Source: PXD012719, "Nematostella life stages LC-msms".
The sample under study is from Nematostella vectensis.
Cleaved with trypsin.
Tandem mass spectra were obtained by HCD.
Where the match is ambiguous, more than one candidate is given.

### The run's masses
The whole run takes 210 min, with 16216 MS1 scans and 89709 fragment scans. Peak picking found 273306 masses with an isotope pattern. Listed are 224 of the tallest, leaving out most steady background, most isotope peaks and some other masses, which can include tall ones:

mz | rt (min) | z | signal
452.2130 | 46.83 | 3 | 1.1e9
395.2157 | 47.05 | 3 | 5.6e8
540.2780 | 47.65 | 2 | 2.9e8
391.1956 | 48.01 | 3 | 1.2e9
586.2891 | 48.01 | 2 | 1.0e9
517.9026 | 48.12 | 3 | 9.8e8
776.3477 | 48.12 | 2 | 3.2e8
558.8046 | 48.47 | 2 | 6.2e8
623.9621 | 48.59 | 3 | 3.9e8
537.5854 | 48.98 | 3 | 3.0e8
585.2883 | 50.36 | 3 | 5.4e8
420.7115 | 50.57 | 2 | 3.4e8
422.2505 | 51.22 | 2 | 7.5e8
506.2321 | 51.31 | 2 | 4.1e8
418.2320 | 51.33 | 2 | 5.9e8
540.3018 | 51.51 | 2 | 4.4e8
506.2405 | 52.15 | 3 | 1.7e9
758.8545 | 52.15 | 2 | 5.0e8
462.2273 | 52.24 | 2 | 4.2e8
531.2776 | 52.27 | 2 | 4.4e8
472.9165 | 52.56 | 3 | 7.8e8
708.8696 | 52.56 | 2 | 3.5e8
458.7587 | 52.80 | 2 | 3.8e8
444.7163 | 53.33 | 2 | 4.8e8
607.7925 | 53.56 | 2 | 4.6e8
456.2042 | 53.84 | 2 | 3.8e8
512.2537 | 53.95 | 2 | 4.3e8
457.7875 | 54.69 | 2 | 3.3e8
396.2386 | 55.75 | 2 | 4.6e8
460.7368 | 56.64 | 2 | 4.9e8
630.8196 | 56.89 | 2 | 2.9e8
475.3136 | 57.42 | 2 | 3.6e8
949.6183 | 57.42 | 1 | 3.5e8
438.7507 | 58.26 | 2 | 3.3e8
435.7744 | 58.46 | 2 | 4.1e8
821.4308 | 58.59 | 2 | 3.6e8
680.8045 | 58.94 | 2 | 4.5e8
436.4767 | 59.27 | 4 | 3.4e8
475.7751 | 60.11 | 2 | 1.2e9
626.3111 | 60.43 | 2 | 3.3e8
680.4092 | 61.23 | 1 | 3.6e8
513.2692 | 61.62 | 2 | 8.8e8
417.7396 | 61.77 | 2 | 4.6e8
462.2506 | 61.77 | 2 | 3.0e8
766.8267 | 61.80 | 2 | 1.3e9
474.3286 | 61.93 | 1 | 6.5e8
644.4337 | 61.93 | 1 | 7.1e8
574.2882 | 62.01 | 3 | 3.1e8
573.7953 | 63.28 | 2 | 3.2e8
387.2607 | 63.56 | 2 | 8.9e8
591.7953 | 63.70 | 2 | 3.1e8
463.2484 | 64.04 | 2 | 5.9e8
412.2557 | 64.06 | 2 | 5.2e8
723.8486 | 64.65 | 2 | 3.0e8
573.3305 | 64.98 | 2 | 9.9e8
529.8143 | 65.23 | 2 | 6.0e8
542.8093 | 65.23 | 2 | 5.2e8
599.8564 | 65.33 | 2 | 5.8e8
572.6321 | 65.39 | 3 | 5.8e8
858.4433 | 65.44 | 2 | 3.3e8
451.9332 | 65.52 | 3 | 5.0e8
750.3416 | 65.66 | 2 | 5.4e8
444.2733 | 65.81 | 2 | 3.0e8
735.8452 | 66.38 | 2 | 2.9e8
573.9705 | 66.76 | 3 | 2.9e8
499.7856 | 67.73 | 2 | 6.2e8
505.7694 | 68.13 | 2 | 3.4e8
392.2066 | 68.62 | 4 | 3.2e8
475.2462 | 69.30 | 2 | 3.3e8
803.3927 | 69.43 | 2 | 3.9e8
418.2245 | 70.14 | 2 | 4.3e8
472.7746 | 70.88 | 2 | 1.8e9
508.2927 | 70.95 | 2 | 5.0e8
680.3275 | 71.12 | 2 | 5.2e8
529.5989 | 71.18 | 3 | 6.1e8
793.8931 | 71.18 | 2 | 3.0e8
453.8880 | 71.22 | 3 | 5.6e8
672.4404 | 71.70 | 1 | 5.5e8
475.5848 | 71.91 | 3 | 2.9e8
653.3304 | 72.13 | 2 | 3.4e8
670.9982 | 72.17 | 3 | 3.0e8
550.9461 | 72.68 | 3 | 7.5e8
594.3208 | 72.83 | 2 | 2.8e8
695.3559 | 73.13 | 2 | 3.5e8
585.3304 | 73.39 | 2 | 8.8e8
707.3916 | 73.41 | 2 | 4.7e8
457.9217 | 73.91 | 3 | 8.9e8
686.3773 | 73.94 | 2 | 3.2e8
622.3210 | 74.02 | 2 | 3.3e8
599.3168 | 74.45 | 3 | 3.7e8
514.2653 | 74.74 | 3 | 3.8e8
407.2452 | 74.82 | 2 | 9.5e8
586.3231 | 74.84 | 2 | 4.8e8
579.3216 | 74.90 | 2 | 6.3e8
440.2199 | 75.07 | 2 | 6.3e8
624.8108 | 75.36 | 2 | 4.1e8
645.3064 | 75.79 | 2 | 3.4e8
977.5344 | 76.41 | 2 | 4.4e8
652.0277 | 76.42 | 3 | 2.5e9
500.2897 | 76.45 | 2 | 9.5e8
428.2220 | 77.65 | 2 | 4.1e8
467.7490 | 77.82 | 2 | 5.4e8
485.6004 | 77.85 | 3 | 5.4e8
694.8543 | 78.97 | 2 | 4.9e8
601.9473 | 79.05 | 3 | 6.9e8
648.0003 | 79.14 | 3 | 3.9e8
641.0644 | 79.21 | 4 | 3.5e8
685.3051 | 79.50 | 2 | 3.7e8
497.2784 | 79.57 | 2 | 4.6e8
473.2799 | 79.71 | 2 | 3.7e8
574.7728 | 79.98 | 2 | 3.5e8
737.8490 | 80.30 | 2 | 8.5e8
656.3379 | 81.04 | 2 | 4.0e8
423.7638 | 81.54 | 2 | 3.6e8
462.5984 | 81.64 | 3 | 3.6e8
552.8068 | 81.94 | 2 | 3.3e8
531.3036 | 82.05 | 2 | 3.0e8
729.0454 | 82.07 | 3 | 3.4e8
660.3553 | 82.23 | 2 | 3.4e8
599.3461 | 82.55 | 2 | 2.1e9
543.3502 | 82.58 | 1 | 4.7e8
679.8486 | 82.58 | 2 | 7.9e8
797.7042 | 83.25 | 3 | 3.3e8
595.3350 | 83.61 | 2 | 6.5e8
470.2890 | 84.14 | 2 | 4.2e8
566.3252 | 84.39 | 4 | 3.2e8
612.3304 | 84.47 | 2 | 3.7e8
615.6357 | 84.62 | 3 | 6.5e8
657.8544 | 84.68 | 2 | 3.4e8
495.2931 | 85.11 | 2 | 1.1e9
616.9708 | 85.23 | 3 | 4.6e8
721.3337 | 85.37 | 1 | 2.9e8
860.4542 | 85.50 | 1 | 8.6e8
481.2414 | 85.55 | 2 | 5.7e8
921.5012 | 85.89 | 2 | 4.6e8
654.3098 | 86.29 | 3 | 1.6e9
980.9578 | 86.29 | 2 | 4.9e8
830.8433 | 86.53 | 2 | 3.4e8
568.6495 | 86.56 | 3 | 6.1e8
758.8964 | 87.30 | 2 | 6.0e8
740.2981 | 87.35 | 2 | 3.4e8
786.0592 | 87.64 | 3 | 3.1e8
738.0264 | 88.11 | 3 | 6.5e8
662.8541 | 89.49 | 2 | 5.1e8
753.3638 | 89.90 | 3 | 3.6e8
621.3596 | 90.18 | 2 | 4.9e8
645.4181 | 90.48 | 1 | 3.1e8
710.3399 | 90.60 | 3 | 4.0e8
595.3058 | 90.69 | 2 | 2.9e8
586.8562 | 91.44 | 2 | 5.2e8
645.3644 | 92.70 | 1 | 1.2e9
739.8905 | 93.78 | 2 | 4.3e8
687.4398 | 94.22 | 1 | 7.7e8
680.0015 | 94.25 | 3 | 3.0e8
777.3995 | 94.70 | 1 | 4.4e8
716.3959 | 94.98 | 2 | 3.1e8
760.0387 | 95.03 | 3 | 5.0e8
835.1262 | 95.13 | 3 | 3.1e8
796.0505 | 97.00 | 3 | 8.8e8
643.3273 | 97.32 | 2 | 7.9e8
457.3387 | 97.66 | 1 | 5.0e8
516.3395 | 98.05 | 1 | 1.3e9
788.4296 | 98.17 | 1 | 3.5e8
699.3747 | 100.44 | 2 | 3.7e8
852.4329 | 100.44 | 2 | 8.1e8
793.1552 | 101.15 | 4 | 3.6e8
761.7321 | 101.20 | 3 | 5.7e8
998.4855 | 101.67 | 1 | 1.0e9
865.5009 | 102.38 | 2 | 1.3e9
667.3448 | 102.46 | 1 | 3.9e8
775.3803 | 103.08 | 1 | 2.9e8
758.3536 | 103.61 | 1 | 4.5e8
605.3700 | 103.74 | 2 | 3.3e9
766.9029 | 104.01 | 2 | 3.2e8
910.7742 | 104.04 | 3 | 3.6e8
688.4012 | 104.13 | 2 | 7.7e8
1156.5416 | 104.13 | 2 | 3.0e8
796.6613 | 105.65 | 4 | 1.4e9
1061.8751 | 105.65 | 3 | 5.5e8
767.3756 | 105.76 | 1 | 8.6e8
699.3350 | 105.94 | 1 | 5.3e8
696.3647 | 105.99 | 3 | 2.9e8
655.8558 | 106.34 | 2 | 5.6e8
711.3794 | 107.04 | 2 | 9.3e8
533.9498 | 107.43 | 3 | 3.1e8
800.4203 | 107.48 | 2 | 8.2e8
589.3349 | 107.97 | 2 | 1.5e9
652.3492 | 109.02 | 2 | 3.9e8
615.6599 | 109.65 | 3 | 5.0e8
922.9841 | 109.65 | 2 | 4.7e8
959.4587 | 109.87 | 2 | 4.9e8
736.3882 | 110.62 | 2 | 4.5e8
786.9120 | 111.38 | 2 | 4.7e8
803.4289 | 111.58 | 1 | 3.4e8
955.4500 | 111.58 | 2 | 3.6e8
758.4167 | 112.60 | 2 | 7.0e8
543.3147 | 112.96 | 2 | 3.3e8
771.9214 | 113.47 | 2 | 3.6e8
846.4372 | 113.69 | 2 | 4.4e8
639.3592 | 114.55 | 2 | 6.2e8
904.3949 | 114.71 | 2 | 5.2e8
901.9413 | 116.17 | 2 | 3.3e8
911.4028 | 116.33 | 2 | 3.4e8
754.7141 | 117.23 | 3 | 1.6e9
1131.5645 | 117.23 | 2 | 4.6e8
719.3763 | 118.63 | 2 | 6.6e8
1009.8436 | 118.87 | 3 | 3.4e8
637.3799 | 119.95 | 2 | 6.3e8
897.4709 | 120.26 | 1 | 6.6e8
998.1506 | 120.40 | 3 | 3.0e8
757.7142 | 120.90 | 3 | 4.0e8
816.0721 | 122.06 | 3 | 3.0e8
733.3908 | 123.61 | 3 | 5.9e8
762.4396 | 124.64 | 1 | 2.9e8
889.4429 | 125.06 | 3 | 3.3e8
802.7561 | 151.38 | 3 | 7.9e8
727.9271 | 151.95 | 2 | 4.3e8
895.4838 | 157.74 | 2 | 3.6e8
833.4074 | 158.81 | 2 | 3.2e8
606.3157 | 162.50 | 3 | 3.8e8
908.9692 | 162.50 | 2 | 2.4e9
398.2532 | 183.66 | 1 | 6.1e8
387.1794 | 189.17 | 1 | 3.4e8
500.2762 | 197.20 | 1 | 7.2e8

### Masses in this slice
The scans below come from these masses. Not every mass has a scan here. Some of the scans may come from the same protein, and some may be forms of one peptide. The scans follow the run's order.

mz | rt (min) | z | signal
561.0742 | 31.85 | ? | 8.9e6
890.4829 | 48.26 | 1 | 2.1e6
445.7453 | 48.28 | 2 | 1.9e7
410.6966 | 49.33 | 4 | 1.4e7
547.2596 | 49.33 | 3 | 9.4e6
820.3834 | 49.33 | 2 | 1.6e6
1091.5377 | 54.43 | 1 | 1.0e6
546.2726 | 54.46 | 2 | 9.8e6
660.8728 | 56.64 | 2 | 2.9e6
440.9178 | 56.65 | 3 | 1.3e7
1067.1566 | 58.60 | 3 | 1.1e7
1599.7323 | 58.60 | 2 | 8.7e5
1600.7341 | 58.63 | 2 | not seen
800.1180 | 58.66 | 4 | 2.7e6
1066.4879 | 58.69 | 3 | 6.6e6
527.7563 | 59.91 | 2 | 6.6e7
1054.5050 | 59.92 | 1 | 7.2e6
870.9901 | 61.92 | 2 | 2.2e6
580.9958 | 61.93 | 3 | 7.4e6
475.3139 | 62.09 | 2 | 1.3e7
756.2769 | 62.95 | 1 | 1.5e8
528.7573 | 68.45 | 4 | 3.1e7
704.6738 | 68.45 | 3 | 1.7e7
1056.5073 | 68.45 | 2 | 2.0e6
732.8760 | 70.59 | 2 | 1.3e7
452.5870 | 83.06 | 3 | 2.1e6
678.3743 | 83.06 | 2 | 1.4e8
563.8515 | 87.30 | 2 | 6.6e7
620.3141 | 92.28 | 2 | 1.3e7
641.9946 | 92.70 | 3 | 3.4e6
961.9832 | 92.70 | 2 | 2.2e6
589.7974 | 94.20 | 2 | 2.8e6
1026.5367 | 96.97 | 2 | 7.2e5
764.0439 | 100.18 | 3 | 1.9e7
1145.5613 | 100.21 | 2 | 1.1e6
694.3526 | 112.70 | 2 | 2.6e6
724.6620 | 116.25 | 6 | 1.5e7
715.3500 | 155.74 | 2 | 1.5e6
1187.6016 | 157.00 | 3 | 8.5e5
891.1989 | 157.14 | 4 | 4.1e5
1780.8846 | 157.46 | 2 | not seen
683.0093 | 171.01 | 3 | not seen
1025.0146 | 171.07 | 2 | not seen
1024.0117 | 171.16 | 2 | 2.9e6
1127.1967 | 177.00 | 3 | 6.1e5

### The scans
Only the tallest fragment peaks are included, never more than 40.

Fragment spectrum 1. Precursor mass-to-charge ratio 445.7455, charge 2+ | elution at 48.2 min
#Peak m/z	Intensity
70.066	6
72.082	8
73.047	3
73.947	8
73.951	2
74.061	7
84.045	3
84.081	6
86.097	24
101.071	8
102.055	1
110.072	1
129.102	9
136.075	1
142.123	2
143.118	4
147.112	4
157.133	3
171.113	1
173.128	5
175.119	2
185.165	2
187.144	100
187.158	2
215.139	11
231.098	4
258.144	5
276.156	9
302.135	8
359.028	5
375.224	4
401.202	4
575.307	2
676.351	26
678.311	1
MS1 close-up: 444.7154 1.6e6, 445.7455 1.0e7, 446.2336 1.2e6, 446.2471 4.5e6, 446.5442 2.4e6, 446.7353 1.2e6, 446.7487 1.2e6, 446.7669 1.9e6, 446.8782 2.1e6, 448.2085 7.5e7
Ions assigned:
147.11 y1+
276.16 y2+
375.22 y3+
575.31 y5+
676.35 y6+
215.14 b2+
129.10 y1-H2O+
258.14 y2-H2O+
74.06 a1+
187.14 a2+
143.12 int. AV-CO
171.11 int. AV
231.10 int. TE
302.14 int. TEA
401.20 int. TEAV
72.08 immonium V
84.05 immonium E-H2O
84.08 immonium K-NH3
86.10 immonium L/I
102.06 immonium E
First choice: TITEAVEK
Match confidence: almost certain, 98%
From: Endoplasmic reticulum chaperone BIP (NEMVEDRAFT_v1g216823, A7SSL5)

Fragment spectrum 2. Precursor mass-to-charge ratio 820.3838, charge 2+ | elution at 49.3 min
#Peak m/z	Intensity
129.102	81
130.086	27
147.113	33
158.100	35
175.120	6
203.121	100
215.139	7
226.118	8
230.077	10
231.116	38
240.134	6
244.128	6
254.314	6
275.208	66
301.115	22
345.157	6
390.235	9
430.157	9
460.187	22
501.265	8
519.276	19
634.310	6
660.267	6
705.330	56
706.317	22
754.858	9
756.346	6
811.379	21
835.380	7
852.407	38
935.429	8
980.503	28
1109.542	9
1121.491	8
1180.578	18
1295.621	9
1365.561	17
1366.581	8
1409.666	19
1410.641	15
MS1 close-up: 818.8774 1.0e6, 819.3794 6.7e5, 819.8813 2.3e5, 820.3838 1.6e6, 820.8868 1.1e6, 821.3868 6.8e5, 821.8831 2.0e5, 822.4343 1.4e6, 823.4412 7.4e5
Ions assigned:
147.11 y1+
275.21 y2+
390.24 y3+
519.28 y4+
634.31 y5+
705.33 y6+
852.41 y7+
980.50 y8+
1109.54 y9+
1180.58 y10+
1295.62 y11+
1409.67 y12+
754.86 y13++
231.12 b2+
345.16 b3+
460.19 b4+
660.27 b6+
935.43 b8+
1121.49 b10+
1365.56 b12+
129.10 y1-H2O+
130.09 y1-NH3+
501.27 y4-H2O+
835.38 y7-NH3+
203.12 a2+
811.38 precursor-H2O++
230.08 int. ND
244.13 int. DK
301.12 int. NDA
430.16 int. NDAE
First choice: MVNDAEKFADEDKK
Match confidence: almost certain, 99%
From: Endoplasmic reticulum chaperone BIP (NEMVEDRAFT_v1g216823, A7SSL5)

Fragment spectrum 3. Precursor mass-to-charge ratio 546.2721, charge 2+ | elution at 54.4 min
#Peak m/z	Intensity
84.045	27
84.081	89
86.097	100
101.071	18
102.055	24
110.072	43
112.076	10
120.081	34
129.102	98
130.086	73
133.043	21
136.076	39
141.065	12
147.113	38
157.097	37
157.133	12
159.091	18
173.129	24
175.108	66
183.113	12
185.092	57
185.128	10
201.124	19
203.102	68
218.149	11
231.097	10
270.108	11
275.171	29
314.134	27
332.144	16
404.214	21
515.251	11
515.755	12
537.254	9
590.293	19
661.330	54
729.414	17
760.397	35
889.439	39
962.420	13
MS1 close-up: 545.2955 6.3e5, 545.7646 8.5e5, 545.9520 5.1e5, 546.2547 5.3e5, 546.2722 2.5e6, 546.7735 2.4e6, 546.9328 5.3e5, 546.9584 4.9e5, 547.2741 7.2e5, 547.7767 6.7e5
Ions assigned:
147.11 y1+
218.15 y2+
275.17 y3+
404.21 y4+
590.29 y5+
661.33 y6+
760.40 y7+
889.44 y8+
203.10 b2+
332.14 b3+
129.10 y1-H2O+
130.09 y1-NH3+
201.12 y2-NH3+
185.09 b2-H2O+
314.13 b3-H2O+
175.11 a2+
231.10 int. TE
84.05 immonium E-H2O
84.08 immonium K-NH3
102.06 immonium E
159.09 immonium W
First choice: TTEVAWEGAK
Match confidence: almost certain, 99%
From: MARVEL domain-containing protein (NEMVEDRAFT_v1g231875, A7RIV0)

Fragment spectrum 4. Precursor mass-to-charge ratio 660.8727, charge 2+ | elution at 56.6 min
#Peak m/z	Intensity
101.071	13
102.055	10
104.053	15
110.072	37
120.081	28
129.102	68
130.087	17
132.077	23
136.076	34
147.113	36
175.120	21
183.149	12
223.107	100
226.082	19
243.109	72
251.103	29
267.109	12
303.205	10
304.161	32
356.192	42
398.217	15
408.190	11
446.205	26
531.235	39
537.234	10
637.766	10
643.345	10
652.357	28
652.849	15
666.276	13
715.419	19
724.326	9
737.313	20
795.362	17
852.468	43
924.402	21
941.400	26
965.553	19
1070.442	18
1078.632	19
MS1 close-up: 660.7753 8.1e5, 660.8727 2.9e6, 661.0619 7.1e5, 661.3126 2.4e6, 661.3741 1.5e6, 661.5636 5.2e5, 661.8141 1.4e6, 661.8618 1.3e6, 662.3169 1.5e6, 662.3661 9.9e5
Ions assigned:
147.11 y1+
303.21 y3+
852.47 y8+
965.55 y9+
1078.63 y10+
243.11 b2+
356.19 b3+
129.10 y1-H2O+
130.09 y1-NH3+
226.08 b2-NH3+
652.36 precursor-NH3++
101.07 immonium Q
110.07 immonium H
First choice: NQLLHNALNGVK
Match confidence: almost certain, 99%
From: Uncharacterized protein (NEMVEDRAFT_v1g244297, A7SCG8)

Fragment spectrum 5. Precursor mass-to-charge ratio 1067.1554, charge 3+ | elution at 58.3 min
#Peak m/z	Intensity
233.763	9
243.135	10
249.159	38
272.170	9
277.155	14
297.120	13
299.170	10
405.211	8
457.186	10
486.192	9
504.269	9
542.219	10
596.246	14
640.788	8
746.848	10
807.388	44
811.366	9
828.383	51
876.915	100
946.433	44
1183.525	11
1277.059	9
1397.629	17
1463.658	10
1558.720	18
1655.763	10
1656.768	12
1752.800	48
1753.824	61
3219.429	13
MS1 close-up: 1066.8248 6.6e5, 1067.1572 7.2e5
Ions assigned:
504.27 y4+
1558.72 y13+
1655.76 y14+
828.38 y14++
1752.80 y15+
876.92 y15++
1183.53 y24++
277.16 b2+
405.21 b3+
946.43 b10+
243.14 y2-H2O+
249.16 a2+
1656.77 y14+ isotope
First choice: LYQGQGGQGGEGGAGGAPPPEEEKPTEDKDEL selected as M+2
Match confidence: more likely than not, 75%
Competing matches: LYQGQ(+0.98)GGQGGEGGAGGAPPPEEEKPTEDKDEL selected as M+1, less likely, 10%; LYQGQGGQ(+0.98)GGEGGAGGAPPPEEEKPTEDKDEL selected as M+1, less likely, 5%
Either deamidation, or the instrument picked a heavier isotope.
From: Endoplasmic reticulum chaperone BIP (NEMVEDRAFT_v1g216823, A7SSL5)

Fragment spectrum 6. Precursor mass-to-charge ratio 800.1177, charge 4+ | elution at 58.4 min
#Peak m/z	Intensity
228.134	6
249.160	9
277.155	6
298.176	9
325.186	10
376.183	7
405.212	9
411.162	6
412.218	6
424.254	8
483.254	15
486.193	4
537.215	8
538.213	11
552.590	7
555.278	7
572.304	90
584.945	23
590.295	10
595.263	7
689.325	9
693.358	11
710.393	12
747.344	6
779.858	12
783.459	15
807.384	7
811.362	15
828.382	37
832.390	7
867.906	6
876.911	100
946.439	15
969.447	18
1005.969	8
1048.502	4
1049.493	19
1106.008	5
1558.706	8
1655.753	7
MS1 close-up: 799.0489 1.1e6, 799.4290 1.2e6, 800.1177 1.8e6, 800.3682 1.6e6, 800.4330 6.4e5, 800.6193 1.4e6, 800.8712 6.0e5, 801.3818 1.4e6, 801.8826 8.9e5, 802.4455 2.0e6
Ions assigned:
1558.71 y13+
779.86 y13++
1655.75 y14+
828.38 y14++
552.59 y14+++
876.91 y15++
584.95 y15+++
969.45 y18++
689.33 y20+++
277.16 b2+
405.21 b3+
590.30 b5+
832.39 b8+
946.44 b10+
867.91 y15-H2O++
249.16 a2+
First choice: LYQGQGGQGGEGGAGGAPPPEEEKPTEDKDEL
Match confidence: highly likely, 90%
From: Endoplasmic reticulum chaperone BIP (NEMVEDRAFT_v1g216823, A7SSL5)

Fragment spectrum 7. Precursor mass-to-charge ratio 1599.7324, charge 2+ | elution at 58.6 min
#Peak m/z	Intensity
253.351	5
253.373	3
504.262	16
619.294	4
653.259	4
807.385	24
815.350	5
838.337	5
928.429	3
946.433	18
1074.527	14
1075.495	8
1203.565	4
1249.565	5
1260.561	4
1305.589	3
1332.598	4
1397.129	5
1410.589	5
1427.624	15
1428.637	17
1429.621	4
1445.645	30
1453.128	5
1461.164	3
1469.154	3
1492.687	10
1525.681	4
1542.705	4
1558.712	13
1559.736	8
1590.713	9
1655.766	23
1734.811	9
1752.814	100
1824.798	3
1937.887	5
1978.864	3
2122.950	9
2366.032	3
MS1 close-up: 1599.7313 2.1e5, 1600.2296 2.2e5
Ions assigned:
504.26 y4+
619.29 y5+
1074.53 y9+
1203.57 y10+
1332.60 y11+
1558.71 y13+
1655.77 y14+
1752.81 y15+
1937.89 y18+
2122.95 y21+
2366.03 y24+
1397.13 y29++
1461.16 y30++
946.43 b10+
1075.50 b11+
1260.56 b14+
1445.65 b17+
1542.71 b18+
1469.15 b30++
1734.81 y15-H2O+
928.43 b10-H2O+
1427.62 b17-H2O+
1428.64 b17-NH3+
1525.68 b18-NH3+
1590.71 precursor-NH3++
First choice: LYQGQGGQGGEGGAGGAPPPEEEKPTEDKDEL selected as M+1
Match confidence: highly likely, 90%
From: Endoplasmic reticulum chaperone BIP (NEMVEDRAFT_v1g216823, A7SSL5)

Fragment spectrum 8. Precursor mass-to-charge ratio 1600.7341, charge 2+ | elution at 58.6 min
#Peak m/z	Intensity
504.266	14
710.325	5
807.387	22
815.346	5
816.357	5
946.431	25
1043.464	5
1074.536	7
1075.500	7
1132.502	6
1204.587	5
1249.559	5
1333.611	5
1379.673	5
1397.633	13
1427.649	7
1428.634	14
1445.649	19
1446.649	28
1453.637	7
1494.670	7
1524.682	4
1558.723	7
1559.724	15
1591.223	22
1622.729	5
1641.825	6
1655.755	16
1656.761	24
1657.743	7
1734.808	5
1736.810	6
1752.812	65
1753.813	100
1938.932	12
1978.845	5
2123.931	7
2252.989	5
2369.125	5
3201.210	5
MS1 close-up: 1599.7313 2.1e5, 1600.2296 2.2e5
Ions assigned:
504.27 y4+
1074.54 y9+
1558.72 y13+
1655.76 y14+
1752.81 y15+
946.43 b10+
1075.50 b11+
1132.50 b12+
1445.65 b17+
1736.81 b20+
2123.93 b23+
1734.81 y15-H2O+
1427.65 b17-H2O+
1428.63 b17-NH3+
1524.68 b18-H2O+
1622.73 b19-NH3+
1446.65 b17+ isotope
1559.72 y13+ isotope
1656.76 y14+ isotope
1753.81 y15+ isotope
First choice: LYQGQGGQGGEGGAGGAPPPEEEKPTEDKDEL selected as M+3
Match confidence: highly likely, 90%
From: Endoplasmic reticulum chaperone BIP (NEMVEDRAFT_v1g216823, A7SSL5)

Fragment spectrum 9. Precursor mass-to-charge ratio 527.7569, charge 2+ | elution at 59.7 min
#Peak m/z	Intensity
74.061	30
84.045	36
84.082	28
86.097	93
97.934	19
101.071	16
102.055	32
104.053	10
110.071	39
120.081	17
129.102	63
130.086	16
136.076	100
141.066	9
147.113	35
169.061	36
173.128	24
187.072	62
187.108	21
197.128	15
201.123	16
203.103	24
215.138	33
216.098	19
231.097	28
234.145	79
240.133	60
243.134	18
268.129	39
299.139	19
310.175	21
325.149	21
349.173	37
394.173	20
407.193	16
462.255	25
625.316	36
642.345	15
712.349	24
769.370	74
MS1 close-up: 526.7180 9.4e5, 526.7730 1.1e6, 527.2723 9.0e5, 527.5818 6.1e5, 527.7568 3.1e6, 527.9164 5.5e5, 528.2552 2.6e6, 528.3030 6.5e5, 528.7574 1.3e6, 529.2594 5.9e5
Ions assigned:
147.11 y1+
234.15 y2+
349.17 y3+
462.26 y4+
625.32 y5+
712.35 y6+
769.37 y7+
187.07 b2+
129.10 y1-H2O+
130.09 y1-NH3+
169.06 b2-H2O+
268.13 b3-H2O+
325.15 b4-H2O+
102.06 a1+
407.19 int. VGSY
84.05 immonium E-H2O
84.08 immonium K-NH3
86.10 immonium L/I
136.08 immonium Y
First choice: EGVGSYLDSK
Match confidence: almost certain, 99%
From: Uncharacterized protein (NEMVEDRAFT_v1g215658, A7SQ26)

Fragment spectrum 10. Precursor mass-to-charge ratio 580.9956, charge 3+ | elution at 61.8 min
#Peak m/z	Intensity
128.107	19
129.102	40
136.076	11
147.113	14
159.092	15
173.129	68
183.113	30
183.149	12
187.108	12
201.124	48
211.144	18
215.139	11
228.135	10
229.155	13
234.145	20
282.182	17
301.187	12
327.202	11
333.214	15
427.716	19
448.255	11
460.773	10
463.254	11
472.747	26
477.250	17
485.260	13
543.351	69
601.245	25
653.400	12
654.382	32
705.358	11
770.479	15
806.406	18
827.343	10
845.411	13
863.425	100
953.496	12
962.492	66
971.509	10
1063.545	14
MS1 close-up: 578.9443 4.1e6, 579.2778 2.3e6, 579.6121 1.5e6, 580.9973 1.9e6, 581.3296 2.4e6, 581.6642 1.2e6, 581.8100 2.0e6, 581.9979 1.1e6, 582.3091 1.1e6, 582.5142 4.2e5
Ions assigned:
147.11 y1+
234.15 y2+
333.21 y3+
543.35 y5+
770.48 y7+
971.51 b8+
129.10 y1-H2O+
215.14 y4-NH3++
653.40 y6-H2O+
654.38 y6-NH3+
327.20 y6-H2O++
427.72 b7-H2O++
953.50 b8-H2O+
477.25 b8-H2O++
First choice: EKKELEDVVQPIVSK
Match confidence: highly likely, 90%
From: Endoplasmic reticulum chaperone BIP (NEMVEDRAFT_v1g216823, A7SSL5)

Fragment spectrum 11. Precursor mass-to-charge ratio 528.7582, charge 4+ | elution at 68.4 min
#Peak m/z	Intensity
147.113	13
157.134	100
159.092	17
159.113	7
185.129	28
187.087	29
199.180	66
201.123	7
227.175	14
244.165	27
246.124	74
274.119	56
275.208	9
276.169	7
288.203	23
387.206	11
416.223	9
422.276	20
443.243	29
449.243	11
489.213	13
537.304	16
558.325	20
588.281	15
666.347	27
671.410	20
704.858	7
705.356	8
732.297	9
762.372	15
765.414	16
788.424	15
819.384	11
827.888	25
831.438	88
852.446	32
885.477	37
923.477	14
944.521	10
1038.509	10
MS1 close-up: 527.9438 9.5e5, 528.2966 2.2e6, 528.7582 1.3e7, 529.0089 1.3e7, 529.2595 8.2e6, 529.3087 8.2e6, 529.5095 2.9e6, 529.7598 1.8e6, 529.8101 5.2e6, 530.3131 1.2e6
Ions assigned:
147.11 y1+
275.21 y2+
422.28 y3+
537.30 y4+
666.35 y5+
765.41 y6+
852.45 y7+
923.48 y8+
1038.51 y9+
704.86 y12++
762.37 y13++
827.89 y14++
185.13 b2+
819.38 y14-NH3++
157.13 a2+
244.17 a3+
201.12 int. IS
246.12 int. SW-CO
274.12 int. SW
276.17 int. FK
489.21 int. MDKN
159.09 immonium W
705.36 y12++ isotope
First choice: AISWMDKNQDASVEDFKK
Match confidence: almost certain, 99%
From: Endoplasmic reticulum chaperone BIP (NEMVEDRAFT_v1g216823, A7SSL5)
Likely also present: IIC(+57.02)LSQVPK [z=2] - b2+ 227.18, b3+ 387.21, y5+ 558.33, y6+ 671.41, y7+ 831.44, y8+ 944.52

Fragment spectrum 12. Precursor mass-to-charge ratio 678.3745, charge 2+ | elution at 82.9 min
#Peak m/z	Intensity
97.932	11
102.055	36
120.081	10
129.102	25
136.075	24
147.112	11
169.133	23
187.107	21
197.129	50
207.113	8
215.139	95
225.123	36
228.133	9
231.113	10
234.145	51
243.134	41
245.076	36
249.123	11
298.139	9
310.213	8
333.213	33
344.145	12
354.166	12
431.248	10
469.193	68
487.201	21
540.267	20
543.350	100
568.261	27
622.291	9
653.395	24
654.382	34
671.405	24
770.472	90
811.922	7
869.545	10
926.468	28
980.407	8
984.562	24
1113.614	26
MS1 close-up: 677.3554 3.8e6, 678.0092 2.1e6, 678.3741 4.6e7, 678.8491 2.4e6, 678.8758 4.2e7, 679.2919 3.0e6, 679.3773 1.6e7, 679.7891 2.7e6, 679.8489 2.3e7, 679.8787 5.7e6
Against scan 10, this peptide measures about 385.23 Da lighter. Recurring here: scan 10's y1+, y2+, y3+, y5+ and y7+.
Ions assigned:
147.11 y1+
234.15 y2+
333.21 y3+
543.35 y5+
671.41 y6+
770.47 y7+
869.55 y8+
984.56 y9+
1113.61 y10+
243.13 b2+
487.20 b4+
129.10 y1-H2O+
653.40 y6-H2O+
654.38 y6-NH3+
225.12 b2-H2O+
354.17 b3-H2O+
469.19 b4-H2O+
568.26 b5-H2O+
102.06 a1+
215.14 a2+
187.11 int. VS
228.13 int. VQ
245.08 int. ED
310.21 int. PIV
344.15 int. EDV
First choice: ELEDVVQPIVSK
Match confidence: almost certain, 99%
From: Endoplasmic reticulum chaperone BIP (NEMVEDRAFT_v1g216823, A7SSL5)

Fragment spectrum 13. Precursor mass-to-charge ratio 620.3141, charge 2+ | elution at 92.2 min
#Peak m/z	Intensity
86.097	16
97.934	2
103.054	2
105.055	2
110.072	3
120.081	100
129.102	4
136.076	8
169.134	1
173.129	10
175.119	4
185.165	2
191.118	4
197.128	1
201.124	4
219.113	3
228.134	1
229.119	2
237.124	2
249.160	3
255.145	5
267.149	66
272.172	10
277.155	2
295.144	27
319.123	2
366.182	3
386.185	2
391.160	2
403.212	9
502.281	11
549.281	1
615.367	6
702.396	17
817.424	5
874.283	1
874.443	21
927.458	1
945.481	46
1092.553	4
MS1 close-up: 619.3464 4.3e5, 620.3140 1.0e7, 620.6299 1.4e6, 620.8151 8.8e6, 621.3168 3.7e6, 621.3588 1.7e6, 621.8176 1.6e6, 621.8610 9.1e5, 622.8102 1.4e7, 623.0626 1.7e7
Ions assigned:
175.12 y1+
272.17 y2+
403.21 y3+
502.28 y4+
615.37 y5+
702.40 y6+
817.42 y7+
874.44 y8+
945.48 y9+
1092.55 y10+
295.14 b2+
366.18 b3+
255.15 y2-NH3+
386.19 y3-NH3+
267.15 a2+
173.13 int. SI-CO
191.12 int. FA-CO
201.12 int. SI
219.11 int. FA
391.16 int. FAGD
86.10 immonium L/I
120.08 immonium F
First choice: FFAGDSIVMPR
Match confidence: almost certain, 99%
From: Uncharacterized protein (NEMVEDRAFT_v1g215658, A7SQ26)

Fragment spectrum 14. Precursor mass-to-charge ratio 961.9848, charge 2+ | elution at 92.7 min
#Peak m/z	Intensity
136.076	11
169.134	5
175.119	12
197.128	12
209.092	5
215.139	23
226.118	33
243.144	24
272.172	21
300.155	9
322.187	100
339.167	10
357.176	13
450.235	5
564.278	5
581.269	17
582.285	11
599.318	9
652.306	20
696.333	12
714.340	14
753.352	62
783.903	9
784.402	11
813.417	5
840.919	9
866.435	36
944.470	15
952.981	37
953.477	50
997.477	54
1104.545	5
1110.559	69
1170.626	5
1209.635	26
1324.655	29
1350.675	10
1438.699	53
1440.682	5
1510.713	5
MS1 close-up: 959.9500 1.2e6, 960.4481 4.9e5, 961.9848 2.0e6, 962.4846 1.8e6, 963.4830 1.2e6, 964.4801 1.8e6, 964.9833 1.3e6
Ions assigned:
175.12 y1+
322.19 y2+
581.27 y5+
652.31 y6+
753.35 y7+
866.44 y8+
997.48 y9+
1110.56 y10+
1209.64 y11+
1324.66 y12+
1438.70 y13+
783.90 y14++
840.92 y15++
357.18 b3+
599.32 b5+
714.34 b6+
813.42 b7+
1170.63 b10+
339.17 b3-H2O+
582.29 b5-NH3+
696.33 b6-H2O+
215.14 a2+
952.98 precursor-H2O++
953.48 precursor-NH3++
243.14 int. NK
784.40 y14++ isotope
First choice: ELNKNDVLMITAGSDFR
Match confidence: almost certain, 99%
From: 3-hydroxyanthranilate 3,4-dioxygenase (v1g178517, A7RIT9)

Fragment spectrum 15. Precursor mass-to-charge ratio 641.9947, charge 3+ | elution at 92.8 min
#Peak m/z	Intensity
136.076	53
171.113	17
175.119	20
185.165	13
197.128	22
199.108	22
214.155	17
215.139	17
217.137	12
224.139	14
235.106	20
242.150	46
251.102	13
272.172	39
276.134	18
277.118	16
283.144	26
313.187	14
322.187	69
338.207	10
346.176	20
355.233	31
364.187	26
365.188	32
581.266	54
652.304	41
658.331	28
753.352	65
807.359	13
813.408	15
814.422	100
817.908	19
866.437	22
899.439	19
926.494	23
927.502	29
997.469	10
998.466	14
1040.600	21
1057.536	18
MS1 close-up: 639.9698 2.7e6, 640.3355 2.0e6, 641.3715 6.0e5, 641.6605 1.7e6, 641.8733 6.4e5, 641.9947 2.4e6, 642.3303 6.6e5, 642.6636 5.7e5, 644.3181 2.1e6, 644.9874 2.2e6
Ions assigned:
175.12 y1+
322.19 y2+
581.27 y5+
652.30 y6+
753.35 y7+
866.44 y8+
997.47 y9+
813.41 b7+
926.49 b8+
1057.54 b9+
215.14 a2+
346.18 int. MIT
927.50 b8+ isotope
998.47 y9+ isotope
First choice: ELNKNDVLMITAGSDFR selected as M+1
Match confidence: almost certain, 99%
From: 3-hydroxyanthranilate 3,4-dioxygenase (v1g178517, A7RIT9)

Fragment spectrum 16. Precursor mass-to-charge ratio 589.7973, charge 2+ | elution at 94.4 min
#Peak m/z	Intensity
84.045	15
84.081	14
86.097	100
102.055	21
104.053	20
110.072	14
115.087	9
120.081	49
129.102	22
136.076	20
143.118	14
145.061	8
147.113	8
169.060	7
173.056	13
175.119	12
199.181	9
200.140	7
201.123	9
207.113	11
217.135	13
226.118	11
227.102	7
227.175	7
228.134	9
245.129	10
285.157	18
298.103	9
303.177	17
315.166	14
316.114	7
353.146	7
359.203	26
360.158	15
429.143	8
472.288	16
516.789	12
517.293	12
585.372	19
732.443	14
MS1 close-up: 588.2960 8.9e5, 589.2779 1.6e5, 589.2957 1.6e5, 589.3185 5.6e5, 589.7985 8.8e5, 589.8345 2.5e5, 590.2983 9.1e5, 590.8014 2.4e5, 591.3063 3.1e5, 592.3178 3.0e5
Ions assigned:
175.12 y1+
359.20 y3+
472.29 y4+
585.37 y5+
732.44 y6+
316.11 b3+
169.06 b2-H2O+
298.10 b3-H2O+
429.14 b4-H2O+
102.06 a1+
199.18 int. LL-CO
227.18 int. LL
84.05 immonium E-H2O
86.10 immonium L/I
104.05 immonium M
120.08 immonium F
First choice: EGEMFLLPSR
Match confidence: almost certain, 99%
From: 3-hydroxyanthranilate 3,4-dioxygenase (v1g178517, A7RIT9)

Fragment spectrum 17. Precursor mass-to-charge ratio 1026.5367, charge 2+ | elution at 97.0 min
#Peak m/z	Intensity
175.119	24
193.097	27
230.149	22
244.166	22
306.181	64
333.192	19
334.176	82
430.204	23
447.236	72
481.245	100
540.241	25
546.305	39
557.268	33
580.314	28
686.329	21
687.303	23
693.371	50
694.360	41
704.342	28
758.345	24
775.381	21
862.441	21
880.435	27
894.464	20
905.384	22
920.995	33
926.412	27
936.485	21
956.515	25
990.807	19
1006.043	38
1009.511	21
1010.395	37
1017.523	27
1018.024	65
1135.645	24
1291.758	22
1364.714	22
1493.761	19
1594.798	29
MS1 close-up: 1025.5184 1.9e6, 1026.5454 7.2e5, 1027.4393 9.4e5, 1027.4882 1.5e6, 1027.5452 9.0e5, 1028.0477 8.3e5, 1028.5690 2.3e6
Ions assigned:
175.12 y1+
894.46 y7+
1135.65 y9+
1364.71 y11+
1493.76 y12+
1594.80 y13+
1017.52 precursor-H2O++
1018.02 precursor-NH3++
First choice: DLTKTENDLKEFTQTLR
Match confidence: highly likely, 90%
From: Uncharacterized protein (NEMVEDRAFT_v1g244297, A7SCG8)

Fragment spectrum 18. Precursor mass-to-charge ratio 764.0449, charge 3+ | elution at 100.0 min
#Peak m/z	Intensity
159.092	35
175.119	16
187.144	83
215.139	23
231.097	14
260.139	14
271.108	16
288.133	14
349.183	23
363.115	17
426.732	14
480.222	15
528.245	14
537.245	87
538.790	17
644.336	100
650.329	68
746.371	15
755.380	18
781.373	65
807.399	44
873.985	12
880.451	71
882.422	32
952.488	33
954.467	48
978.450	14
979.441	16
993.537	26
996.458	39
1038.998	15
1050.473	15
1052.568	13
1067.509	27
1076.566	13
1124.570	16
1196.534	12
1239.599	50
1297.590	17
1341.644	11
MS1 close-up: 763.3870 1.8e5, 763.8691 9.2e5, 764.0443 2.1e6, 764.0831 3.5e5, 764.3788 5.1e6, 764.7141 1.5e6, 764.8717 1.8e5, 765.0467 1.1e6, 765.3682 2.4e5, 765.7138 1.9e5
Ions assigned:
175.12 y1+
349.18 y3+
480.22 y4+
537.25 y5+
650.33 y6+
882.42 y8+
996.46 y9+
1067.51 y10+
1196.53 y11+
1297.59 y12+
880.45 b8+
993.54 b9+
755.38 b14++
978.45 y9-H2O+
979.44 y9-NH3+
1050.47 y10-NH3+
1076.57 b10-H2O+
538.79 b10-H2O++
746.37 b14-H2O++
187.14 int. LT-CO
215.14 int. LT
231.10 int. TE
First choice: LLEHSSNVLTEANTMLGMSSR
Match confidence: more likely than not, 75%

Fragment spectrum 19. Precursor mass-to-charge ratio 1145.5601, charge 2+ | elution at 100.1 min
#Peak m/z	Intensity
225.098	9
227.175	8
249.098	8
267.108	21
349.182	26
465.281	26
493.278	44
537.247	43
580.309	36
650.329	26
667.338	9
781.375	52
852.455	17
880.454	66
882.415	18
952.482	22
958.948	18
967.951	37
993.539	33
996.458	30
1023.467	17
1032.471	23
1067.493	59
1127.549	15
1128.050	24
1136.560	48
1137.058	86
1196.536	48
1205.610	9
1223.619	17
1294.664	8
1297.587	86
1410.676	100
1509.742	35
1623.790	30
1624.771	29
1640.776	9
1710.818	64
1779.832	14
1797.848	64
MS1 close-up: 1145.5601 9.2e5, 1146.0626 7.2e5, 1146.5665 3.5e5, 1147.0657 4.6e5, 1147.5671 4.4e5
Ions assigned:
349.18 y3+
537.25 y5+
650.33 y6+
882.42 y8+
996.46 y9+
1067.49 y10+
1196.54 y11+
1297.59 y12+
1410.68 y13+
1623.79 y15+
1710.82 y16+
1797.85 y17+
967.95 y18++
1032.47 y19++
227.18 b2+
493.28 b4+
580.31 b5+
667.34 b6+
781.38 b7+
880.45 b8+
993.54 b9+
1223.62 b11+
1294.66 b12+
1509.74 b14+
1640.78 b15+
1779.83 y17-H2O+
958.95 y18-H2O++
1023.47 y19-H2O++
1205.61 b11-H2O+
465.28 a4+
852.46 a8+
1136.56 precursor-H2O++
1137.06 precursor-NH3++
225.10 int. HS
249.10 int. EH-H2O
267.11 int. EH
First choice: LLEHSSNVLTEANTMLGMSSR
Match confidence: more likely than not, 75%

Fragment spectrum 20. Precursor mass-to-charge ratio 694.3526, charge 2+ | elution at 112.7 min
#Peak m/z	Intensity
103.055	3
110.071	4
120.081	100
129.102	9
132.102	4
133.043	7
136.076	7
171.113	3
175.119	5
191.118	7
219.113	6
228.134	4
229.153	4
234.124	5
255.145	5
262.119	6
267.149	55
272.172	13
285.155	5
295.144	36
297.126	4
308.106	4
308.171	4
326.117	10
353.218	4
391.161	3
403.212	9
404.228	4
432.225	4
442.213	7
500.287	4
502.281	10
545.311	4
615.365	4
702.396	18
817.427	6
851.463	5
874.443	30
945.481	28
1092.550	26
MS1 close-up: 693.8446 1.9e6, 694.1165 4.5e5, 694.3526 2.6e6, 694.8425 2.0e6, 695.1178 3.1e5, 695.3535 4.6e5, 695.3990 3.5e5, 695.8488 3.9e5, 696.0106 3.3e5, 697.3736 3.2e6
Ions assigned:
175.12 y1+
272.17 y2+
403.21 y3+
502.28 y4+
615.37 y5+
702.40 y6+
817.43 y7+
874.44 y8+
945.48 y9+
1092.55 y10+
295.14 b2+
442.21 b3+
255.15 y2-NH3+
267.15 a2+
191.12 int. FA-CO
219.11 int. FA
391.16 int. FAGD
120.08 immonium F
First choice: FFFAGDSIVMPR selected as M+1
Match confidence: almost certain, 99%
From: Uncharacterized protein (NEMVEDRAFT_v1g215658, A7SQ26)

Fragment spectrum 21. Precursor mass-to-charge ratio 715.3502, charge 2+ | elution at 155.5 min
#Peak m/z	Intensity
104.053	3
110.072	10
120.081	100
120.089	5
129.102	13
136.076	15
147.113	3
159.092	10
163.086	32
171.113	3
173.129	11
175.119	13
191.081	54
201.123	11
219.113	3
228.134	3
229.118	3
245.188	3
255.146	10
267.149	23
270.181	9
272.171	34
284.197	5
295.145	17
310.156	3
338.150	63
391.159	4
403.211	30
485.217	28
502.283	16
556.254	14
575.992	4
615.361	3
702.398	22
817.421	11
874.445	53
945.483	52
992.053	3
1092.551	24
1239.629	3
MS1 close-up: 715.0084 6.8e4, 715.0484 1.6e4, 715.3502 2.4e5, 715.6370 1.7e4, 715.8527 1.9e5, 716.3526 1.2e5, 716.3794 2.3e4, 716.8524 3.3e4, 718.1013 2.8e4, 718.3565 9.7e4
Against scan 13, the neutral mass is about 190.07 Da heavier. Recurring here: that scan's y3+, y4+, y5+, y6+, y7+, y8+, y9+ and y10+. Shifted by that mass: that scan's b2+ to 485.22 (b3+ here), b3+ to 556.25 (b4+ here).
Ions assigned:
175.12 y1+
272.17 y2+
403.21 y3+
502.28 y4+
615.36 y5+
702.40 y6+
817.42 y7+
874.45 y8+
945.48 y9+
1092.55 y10+
1239.63 y11+
191.08 b1+
338.15 b2+
485.22 b3+
556.25 b4+
255.15 y2-NH3+
163.09 a1+
310.16 a2+
173.13 int. SI-CO
201.12 int. SI
219.11 int. FA
267.15 int. FF-CO
295.15 int. FF
391.16 int. FAGD
104.05 immonium M
120.08 immonium F
First choice: (+43.01)-FFFAGDSIVMPR
Match confidence: highly likely, 90%
From: Uncharacterized protein (NEMVEDRAFT_v1g215658, A7SQ26)

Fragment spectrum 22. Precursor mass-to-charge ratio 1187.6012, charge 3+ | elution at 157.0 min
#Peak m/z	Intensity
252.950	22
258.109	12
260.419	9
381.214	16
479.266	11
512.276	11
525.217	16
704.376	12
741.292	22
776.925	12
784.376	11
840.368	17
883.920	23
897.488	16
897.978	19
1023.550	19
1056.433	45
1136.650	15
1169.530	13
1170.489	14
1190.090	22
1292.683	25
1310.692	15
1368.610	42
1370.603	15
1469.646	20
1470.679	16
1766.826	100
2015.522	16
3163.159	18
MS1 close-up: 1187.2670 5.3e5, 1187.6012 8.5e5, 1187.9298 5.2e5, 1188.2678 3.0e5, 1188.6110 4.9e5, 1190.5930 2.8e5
Ions assigned:
525.22 y4+
741.29 y6+
840.37 y7+
1056.43 y9+
1169.53 y10+
1368.61 y12+
1469.65 y13+
1766.83 y16+
883.92 y16++
1023.55 b10+
1136.65 b11+
1310.69 b13+
1292.68 b13-H2O+
258.11 int. EQ
First choice: IPSLVNNLGDLSSLEQLPSLTAQITDVTDSC(+57.02)MK selected as M+1
Match confidence: highly likely, 90%
From: Uncharacterized protein (NEMVEDRAFT_v1g244297, A7SCG8)

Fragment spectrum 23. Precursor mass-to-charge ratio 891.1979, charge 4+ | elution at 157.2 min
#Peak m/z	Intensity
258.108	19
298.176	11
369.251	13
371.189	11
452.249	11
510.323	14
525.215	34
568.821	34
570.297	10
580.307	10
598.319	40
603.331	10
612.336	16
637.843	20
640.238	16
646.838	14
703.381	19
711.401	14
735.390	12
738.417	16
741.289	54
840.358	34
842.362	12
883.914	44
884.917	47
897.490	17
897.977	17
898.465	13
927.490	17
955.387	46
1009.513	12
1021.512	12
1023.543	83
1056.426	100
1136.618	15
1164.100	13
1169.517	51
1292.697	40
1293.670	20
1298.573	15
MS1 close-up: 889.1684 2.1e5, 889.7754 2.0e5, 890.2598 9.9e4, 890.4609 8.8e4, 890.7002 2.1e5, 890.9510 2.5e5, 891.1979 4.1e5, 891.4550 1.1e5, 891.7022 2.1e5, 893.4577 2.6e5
Ions assigned:
525.22 y4+
640.24 y5+
741.29 y6+
840.36 y7+
955.39 y8+
1056.43 y9+
1169.52 y10+
883.91 y16++
298.18 b3+
510.32 b5+
738.42 b7+
1023.54 b10+
1136.62 b11+
1292.70 b13-H2O+
1293.67 b13-NH3+
598.32 int. PSLTAQ
First choice: IPSLVNNLGDLSSLEQ(+0.98)LPSLTAQITDVTDSC(+57.02)MK selected as M+1
Match confidence: about even, 60%
Competing matches: IPSLVNNLGDLSSLEQLPSLTAQITDVTDSC(+57.02)MK selected as M+2, less likely, 25%; IPSLVNNLGDLSSLEQLPSLTAQ(+0.98)ITDVTDSC(+57.02)MK selected as M+1, less likely, 5%
Either deamidation, or the instrument picked a heavier isotope.
From: Uncharacterized protein (NEMVEDRAFT_v1g244297, A7SCG8)

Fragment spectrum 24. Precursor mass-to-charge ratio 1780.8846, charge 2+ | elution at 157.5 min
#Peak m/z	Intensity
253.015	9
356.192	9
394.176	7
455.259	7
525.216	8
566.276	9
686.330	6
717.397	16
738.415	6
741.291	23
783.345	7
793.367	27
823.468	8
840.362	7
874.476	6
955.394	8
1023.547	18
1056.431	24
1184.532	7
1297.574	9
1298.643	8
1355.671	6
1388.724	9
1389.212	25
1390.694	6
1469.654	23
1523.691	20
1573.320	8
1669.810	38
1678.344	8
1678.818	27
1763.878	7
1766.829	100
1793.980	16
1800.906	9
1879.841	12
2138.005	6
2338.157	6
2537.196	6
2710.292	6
Ions assigned:
525.22 y4+
741.29 y6+
840.36 y7+
955.39 y8+
1056.43 y9+
1297.57 y11+
1469.65 y13+
1669.81 y15+
1766.83 y16+
2138.01 y19+
2338.16 y21+
2710.29 y25+
1355.67 y25++
738.42 b7+
1023.55 b10+
First choice: IPSLVNNLGDLSSLEQ(+0.98)LPSLTAQITDVTDSC(+57.02)MK
Match confidence: more likely than not, 70%
Competing matches: IPSLVNNLGDLSSLEQLPSLTAQITDVTDSC(+57.02)MK selected as M+1, less likely, 15%
Either deamidation, or the instrument picked a heavier isotope.
From: Uncharacterized protein (NEMVEDRAFT_v1g244297, A7SCG8)

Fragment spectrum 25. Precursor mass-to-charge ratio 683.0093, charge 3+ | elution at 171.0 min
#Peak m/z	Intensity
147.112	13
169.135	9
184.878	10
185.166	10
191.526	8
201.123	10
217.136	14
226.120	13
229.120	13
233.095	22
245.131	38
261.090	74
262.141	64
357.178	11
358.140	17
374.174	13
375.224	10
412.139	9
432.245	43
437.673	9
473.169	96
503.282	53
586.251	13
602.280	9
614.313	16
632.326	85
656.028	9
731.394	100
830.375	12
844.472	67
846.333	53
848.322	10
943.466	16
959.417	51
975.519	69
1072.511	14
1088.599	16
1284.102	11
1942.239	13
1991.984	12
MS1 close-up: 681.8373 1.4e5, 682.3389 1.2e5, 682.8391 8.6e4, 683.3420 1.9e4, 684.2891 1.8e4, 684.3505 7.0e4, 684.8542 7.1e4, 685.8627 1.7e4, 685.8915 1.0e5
Ions assigned:
147.11 y1+
262.14 y2+
375.22 y3+
432.25 y4+
503.28 y5+
632.33 y6+
731.39 y7+
844.47 y8+
975.52 y9+
1088.60 y10+
261.09 b2+
374.17 b3+
846.33 b7+
959.42 b8+
1072.51 b9+
614.31 y6-H2O+
233.10 a2+
201.12 int. DI-CO
217.14 int. LM-CO
229.12 int. DI
245.13 int. LM
357.18 int. VEAG
358.14 int. PME
473.17 int. PMED
586.25 int. PMEDI
First choice: MELPMEDILMLVEAGIDK
Match confidence: almost certain, 99%
From: Uncharacterized protein (NEMVEDRAFT_v1g244297, A7SCG8)

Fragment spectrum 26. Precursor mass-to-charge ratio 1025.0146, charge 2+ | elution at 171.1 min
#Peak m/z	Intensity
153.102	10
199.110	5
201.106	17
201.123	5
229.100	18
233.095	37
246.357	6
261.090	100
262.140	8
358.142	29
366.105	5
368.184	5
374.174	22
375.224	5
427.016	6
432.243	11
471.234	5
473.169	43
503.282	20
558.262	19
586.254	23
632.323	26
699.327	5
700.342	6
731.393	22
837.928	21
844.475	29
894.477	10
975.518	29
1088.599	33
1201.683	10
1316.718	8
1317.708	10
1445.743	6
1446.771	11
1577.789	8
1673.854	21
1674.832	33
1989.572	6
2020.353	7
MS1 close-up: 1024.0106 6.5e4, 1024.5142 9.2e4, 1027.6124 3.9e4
Ions assigned:
262.14 y2+
375.22 y3+
432.24 y4+
503.28 y5+
632.32 y6+
731.39 y7+
844.48 y8+
975.52 y9+
1088.60 y10+
1201.68 y11+
1316.72 y12+
1445.74 y13+
1673.85 y15+
261.09 b2+
374.17 b3+
471.23 b4+
233.10 a2+
201.11 int. PM-CO
229.10 int. PM
358.14 int. PME
473.17 int. PMED
586.25 int. PMEDI
First choice: MELPMEDILMLVEAGIDK selected as M+2
Match confidence: almost certain, 99%
From: Uncharacterized protein (NEMVEDRAFT_v1g244297, A7SCG8)

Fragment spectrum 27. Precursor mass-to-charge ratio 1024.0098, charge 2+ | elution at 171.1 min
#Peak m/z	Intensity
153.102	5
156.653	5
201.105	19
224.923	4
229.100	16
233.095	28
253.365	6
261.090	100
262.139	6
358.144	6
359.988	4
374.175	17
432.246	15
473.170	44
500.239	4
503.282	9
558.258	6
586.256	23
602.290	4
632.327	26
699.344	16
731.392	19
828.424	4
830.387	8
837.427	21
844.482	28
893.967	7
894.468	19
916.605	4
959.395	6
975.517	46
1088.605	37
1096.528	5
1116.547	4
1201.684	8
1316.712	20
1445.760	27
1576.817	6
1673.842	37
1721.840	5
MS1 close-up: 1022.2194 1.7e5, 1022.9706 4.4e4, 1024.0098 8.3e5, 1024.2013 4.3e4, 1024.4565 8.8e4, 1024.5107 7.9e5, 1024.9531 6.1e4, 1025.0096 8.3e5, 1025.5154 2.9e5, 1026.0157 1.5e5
Same neutral mass as scan 25, in a different charge state and at about the same time. The peaks in common include scan 25's y2+, y4+, y5+, y6+, y7+, y8+, y9+ and y10+.
Ions assigned:
262.14 y2+
432.25 y4+
503.28 y5+
632.33 y6+
731.39 y7+
844.48 y8+
975.52 y9+
1088.61 y10+
1201.68 y11+
1316.71 y12+
1445.76 y13+
1673.84 y15+
837.43 y15++
893.97 y16++
261.09 b2+
374.18 b3+
828.42 y15-H2O++
233.10 a2+
201.11 int. PM-CO
229.10 int. PM
358.14 int. PME
473.17 int. PMED
586.26 int. PMEDI
First choice: MELPMEDILMLVEAGIDK
Match confidence: almost certain, 99%
From: Uncharacterized protein (NEMVEDRAFT_v1g244297, A7SCG8)

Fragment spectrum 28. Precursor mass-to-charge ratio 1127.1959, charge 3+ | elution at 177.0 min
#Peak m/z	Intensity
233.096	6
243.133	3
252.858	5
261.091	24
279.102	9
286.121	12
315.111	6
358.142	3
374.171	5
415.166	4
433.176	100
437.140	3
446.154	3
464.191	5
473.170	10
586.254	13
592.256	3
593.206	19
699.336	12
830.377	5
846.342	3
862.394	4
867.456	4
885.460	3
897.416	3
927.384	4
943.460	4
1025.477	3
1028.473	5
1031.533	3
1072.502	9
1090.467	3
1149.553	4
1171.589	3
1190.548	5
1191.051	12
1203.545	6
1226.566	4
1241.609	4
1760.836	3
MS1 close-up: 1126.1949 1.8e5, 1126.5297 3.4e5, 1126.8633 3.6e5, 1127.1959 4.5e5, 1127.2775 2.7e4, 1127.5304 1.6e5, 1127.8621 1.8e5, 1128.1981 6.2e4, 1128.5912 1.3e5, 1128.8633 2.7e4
Ions assigned:
279.10 y2+
433.18 y4+
593.21 y5+
261.09 b2+
374.17 b3+
846.34 b7+
1072.50 b9+
1203.55 b10+
415.17 y4-H2O+
233.10 a2+
243.13 int. EL
286.12 int. PGM
315.11 int. C(+57.02)PG
358.14 int. PME
446.15 int. C(+57.02)PGM
473.17 int. PMED
586.25 int. PMEDI
699.34 int. PMEDIL
First choice: MELPMEDILMLVEAGIDKATVENLEC(+57.02)PGME selected as M+2
Match confidence: highly likely, 85%
From: Uncharacterized protein (NEMVEDRAFT_v1g244297, A7SCG8)

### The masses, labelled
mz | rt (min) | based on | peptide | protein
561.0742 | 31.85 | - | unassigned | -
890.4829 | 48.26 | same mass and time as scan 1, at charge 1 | TITEAVEK | Endoplasmic reticulum chaperone BIP (A7SSL5)
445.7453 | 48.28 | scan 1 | TITEAVEK | Endoplasmic reticulum chaperone BIP (A7SSL5)
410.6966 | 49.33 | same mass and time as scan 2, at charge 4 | MVNDAEKFADEDKK | Endoplasmic reticulum chaperone BIP (A7SSL5)
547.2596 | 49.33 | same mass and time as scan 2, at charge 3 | MVNDAEKFADEDKK | Endoplasmic reticulum chaperone BIP (A7SSL5)
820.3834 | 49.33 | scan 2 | MVNDAEKFADEDKK | Endoplasmic reticulum chaperone BIP (A7SSL5)
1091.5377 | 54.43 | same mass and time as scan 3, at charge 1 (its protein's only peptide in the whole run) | TTEVAWEGAK | MARVEL domain-containing protein (A7RIV0) (rests on one peptide)
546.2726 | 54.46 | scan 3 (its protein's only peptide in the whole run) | TTEVAWEGAK | MARVEL domain-containing protein (A7RIV0) (rests on one peptide)
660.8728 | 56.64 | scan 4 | NQLLHNALNGVK | Uncharacterized protein (A7SCG8)
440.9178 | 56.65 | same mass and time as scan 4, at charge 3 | NQLLHNALNGVK | Uncharacterized protein (A7SCG8)
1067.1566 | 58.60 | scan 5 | LYQGQGGQGGEGGAGGAPPPEEEKPTEDKDEL selected as M+2 (uncertain) | Endoplasmic reticulum chaperone BIP (A7SSL5)
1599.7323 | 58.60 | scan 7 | LYQGQGGQGGEGGAGGAPPPEEEKPTEDKDEL selected as M+1 | Endoplasmic reticulum chaperone BIP (A7SSL5)
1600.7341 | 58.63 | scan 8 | LYQGQGGQGGEGGAGGAPPPEEEKPTEDKDEL selected as M+3 | Endoplasmic reticulum chaperone BIP (A7SSL5)
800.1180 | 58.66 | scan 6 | LYQGQGGQGGEGGAGGAPPPEEEKPTEDKDEL | Endoplasmic reticulum chaperone BIP (A7SSL5)
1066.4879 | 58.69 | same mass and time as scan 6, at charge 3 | LYQGQGGQGGEGGAGGAPPPEEEKPTEDKDEL | Endoplasmic reticulum chaperone BIP (A7SSL5)
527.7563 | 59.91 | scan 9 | EGVGSYLDSK | Uncharacterized protein (A7SQ26)
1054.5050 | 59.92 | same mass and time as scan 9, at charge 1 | EGVGSYLDSK | Uncharacterized protein (A7SQ26)
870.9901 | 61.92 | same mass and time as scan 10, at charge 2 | EKKELEDVVQPIVSK | Endoplasmic reticulum chaperone BIP (A7SSL5)
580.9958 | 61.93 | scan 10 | EKKELEDVVQPIVSK | Endoplasmic reticulum chaperone BIP (A7SSL5)
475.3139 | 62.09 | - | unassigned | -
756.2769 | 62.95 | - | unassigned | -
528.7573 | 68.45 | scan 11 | AISWMDKNQDASVEDFKK | Endoplasmic reticulum chaperone BIP (A7SSL5)
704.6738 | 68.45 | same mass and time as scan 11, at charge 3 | AISWMDKNQDASVEDFKK | Endoplasmic reticulum chaperone BIP (A7SSL5)
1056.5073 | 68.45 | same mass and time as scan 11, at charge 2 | AISWMDKNQDASVEDFKK | Endoplasmic reticulum chaperone BIP (A7SSL5)
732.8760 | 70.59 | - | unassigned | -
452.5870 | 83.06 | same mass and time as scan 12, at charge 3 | ELEDVVQPIVSK | Endoplasmic reticulum chaperone BIP (A7SSL5)
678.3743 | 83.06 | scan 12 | ELEDVVQPIVSK | Endoplasmic reticulum chaperone BIP (A7SSL5)
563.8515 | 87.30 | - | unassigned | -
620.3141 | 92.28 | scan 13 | FFAGDSIVMPR | Uncharacterized protein (A7SQ26)
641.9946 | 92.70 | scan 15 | ELNKNDVLMITAGSDFR selected as M+1 | v1g178517
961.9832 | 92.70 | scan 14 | ELNKNDVLMITAGSDFR | v1g178517
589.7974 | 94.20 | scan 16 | EGEMFLLPSR | v1g178517
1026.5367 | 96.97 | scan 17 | DLTKTENDLKEFTQTLR | Uncharacterized protein (A7SCG8)
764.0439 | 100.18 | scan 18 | LLEHSSNVLTEANTMLGMSSR (uncertain) | -
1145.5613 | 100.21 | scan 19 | LLEHSSNVLTEANTMLGMSSR (uncertain) | -
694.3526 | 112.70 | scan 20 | FFFAGDSIVMPR selected as M+1 | Uncharacterized protein (A7SQ26)
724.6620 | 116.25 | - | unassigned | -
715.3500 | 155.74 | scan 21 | (+43.01)-FFFAGDSIVMPR | Uncharacterized protein (A7SQ26)
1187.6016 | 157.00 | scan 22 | IPSLVNNLGDLSSLEQLPSLTAQITDVTDSC(+57.02)MK selected as M+1 | Uncharacterized protein (A7SCG8)
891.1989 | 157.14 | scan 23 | IPSLVNNLGDLSSLEQ(+0.98)LPSLTAQITDVTDSC(+57.02)MK selected as M+1 (uncertain) | Uncharacterized protein (A7SCG8)
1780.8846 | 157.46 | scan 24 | IPSLVNNLGDLSSLEQ(+0.98)LPSLTAQITDVTDSC(+57.02)MK (uncertain) | Uncharacterized protein (A7SCG8)
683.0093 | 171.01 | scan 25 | MELPMEDILMLVEAGIDK | Uncharacterized protein (A7SCG8)
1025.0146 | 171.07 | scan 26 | MELPMEDILMLVEAGIDK selected as M+2 | Uncharacterized protein (A7SCG8)
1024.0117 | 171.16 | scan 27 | MELPMEDILMLVEAGIDK | Uncharacterized protein (A7SCG8)
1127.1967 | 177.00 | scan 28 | MELPMEDILMLVEAGIDKATVENLEC(+57.02)PGME selected as M+2 | Uncharacterized protein (A7SCG8)

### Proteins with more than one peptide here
- Scans 1, 2, 5, 6, 7, 8, 10, 11 and 12: 6 peptides of Endoplasmic reticulum chaperone BIP (NEMVEDRAFT_v1g216823, A7SSL5). These scans cover residues 545-558 and 597-669 of its 669 residues.
- Scans 4, 17, 22, 23, 24, 25, 26, 27 and 28: 5 peptides of Uncharacterized protein (NEMVEDRAFT_v1g244297, A7SCG8). These scans cover residues 355-371, 384-395, 418-450 and 595-624 of its 624 residues.
- Scans 9, 13, 20 and 21: 3 peptides of Uncharacterized protein (NEMVEDRAFT_v1g215658, A7SQ26). These scans cover residues 60-69 and 105-116 of its 315 residues.
- Scans 14, 15 and 16: 2 peptides of 3-hydroxyanthranilate 3,4-dioxygenase (v1g178517, A7RIT9). These scans cover residues 74-83 and 236-252 of its 272 residues.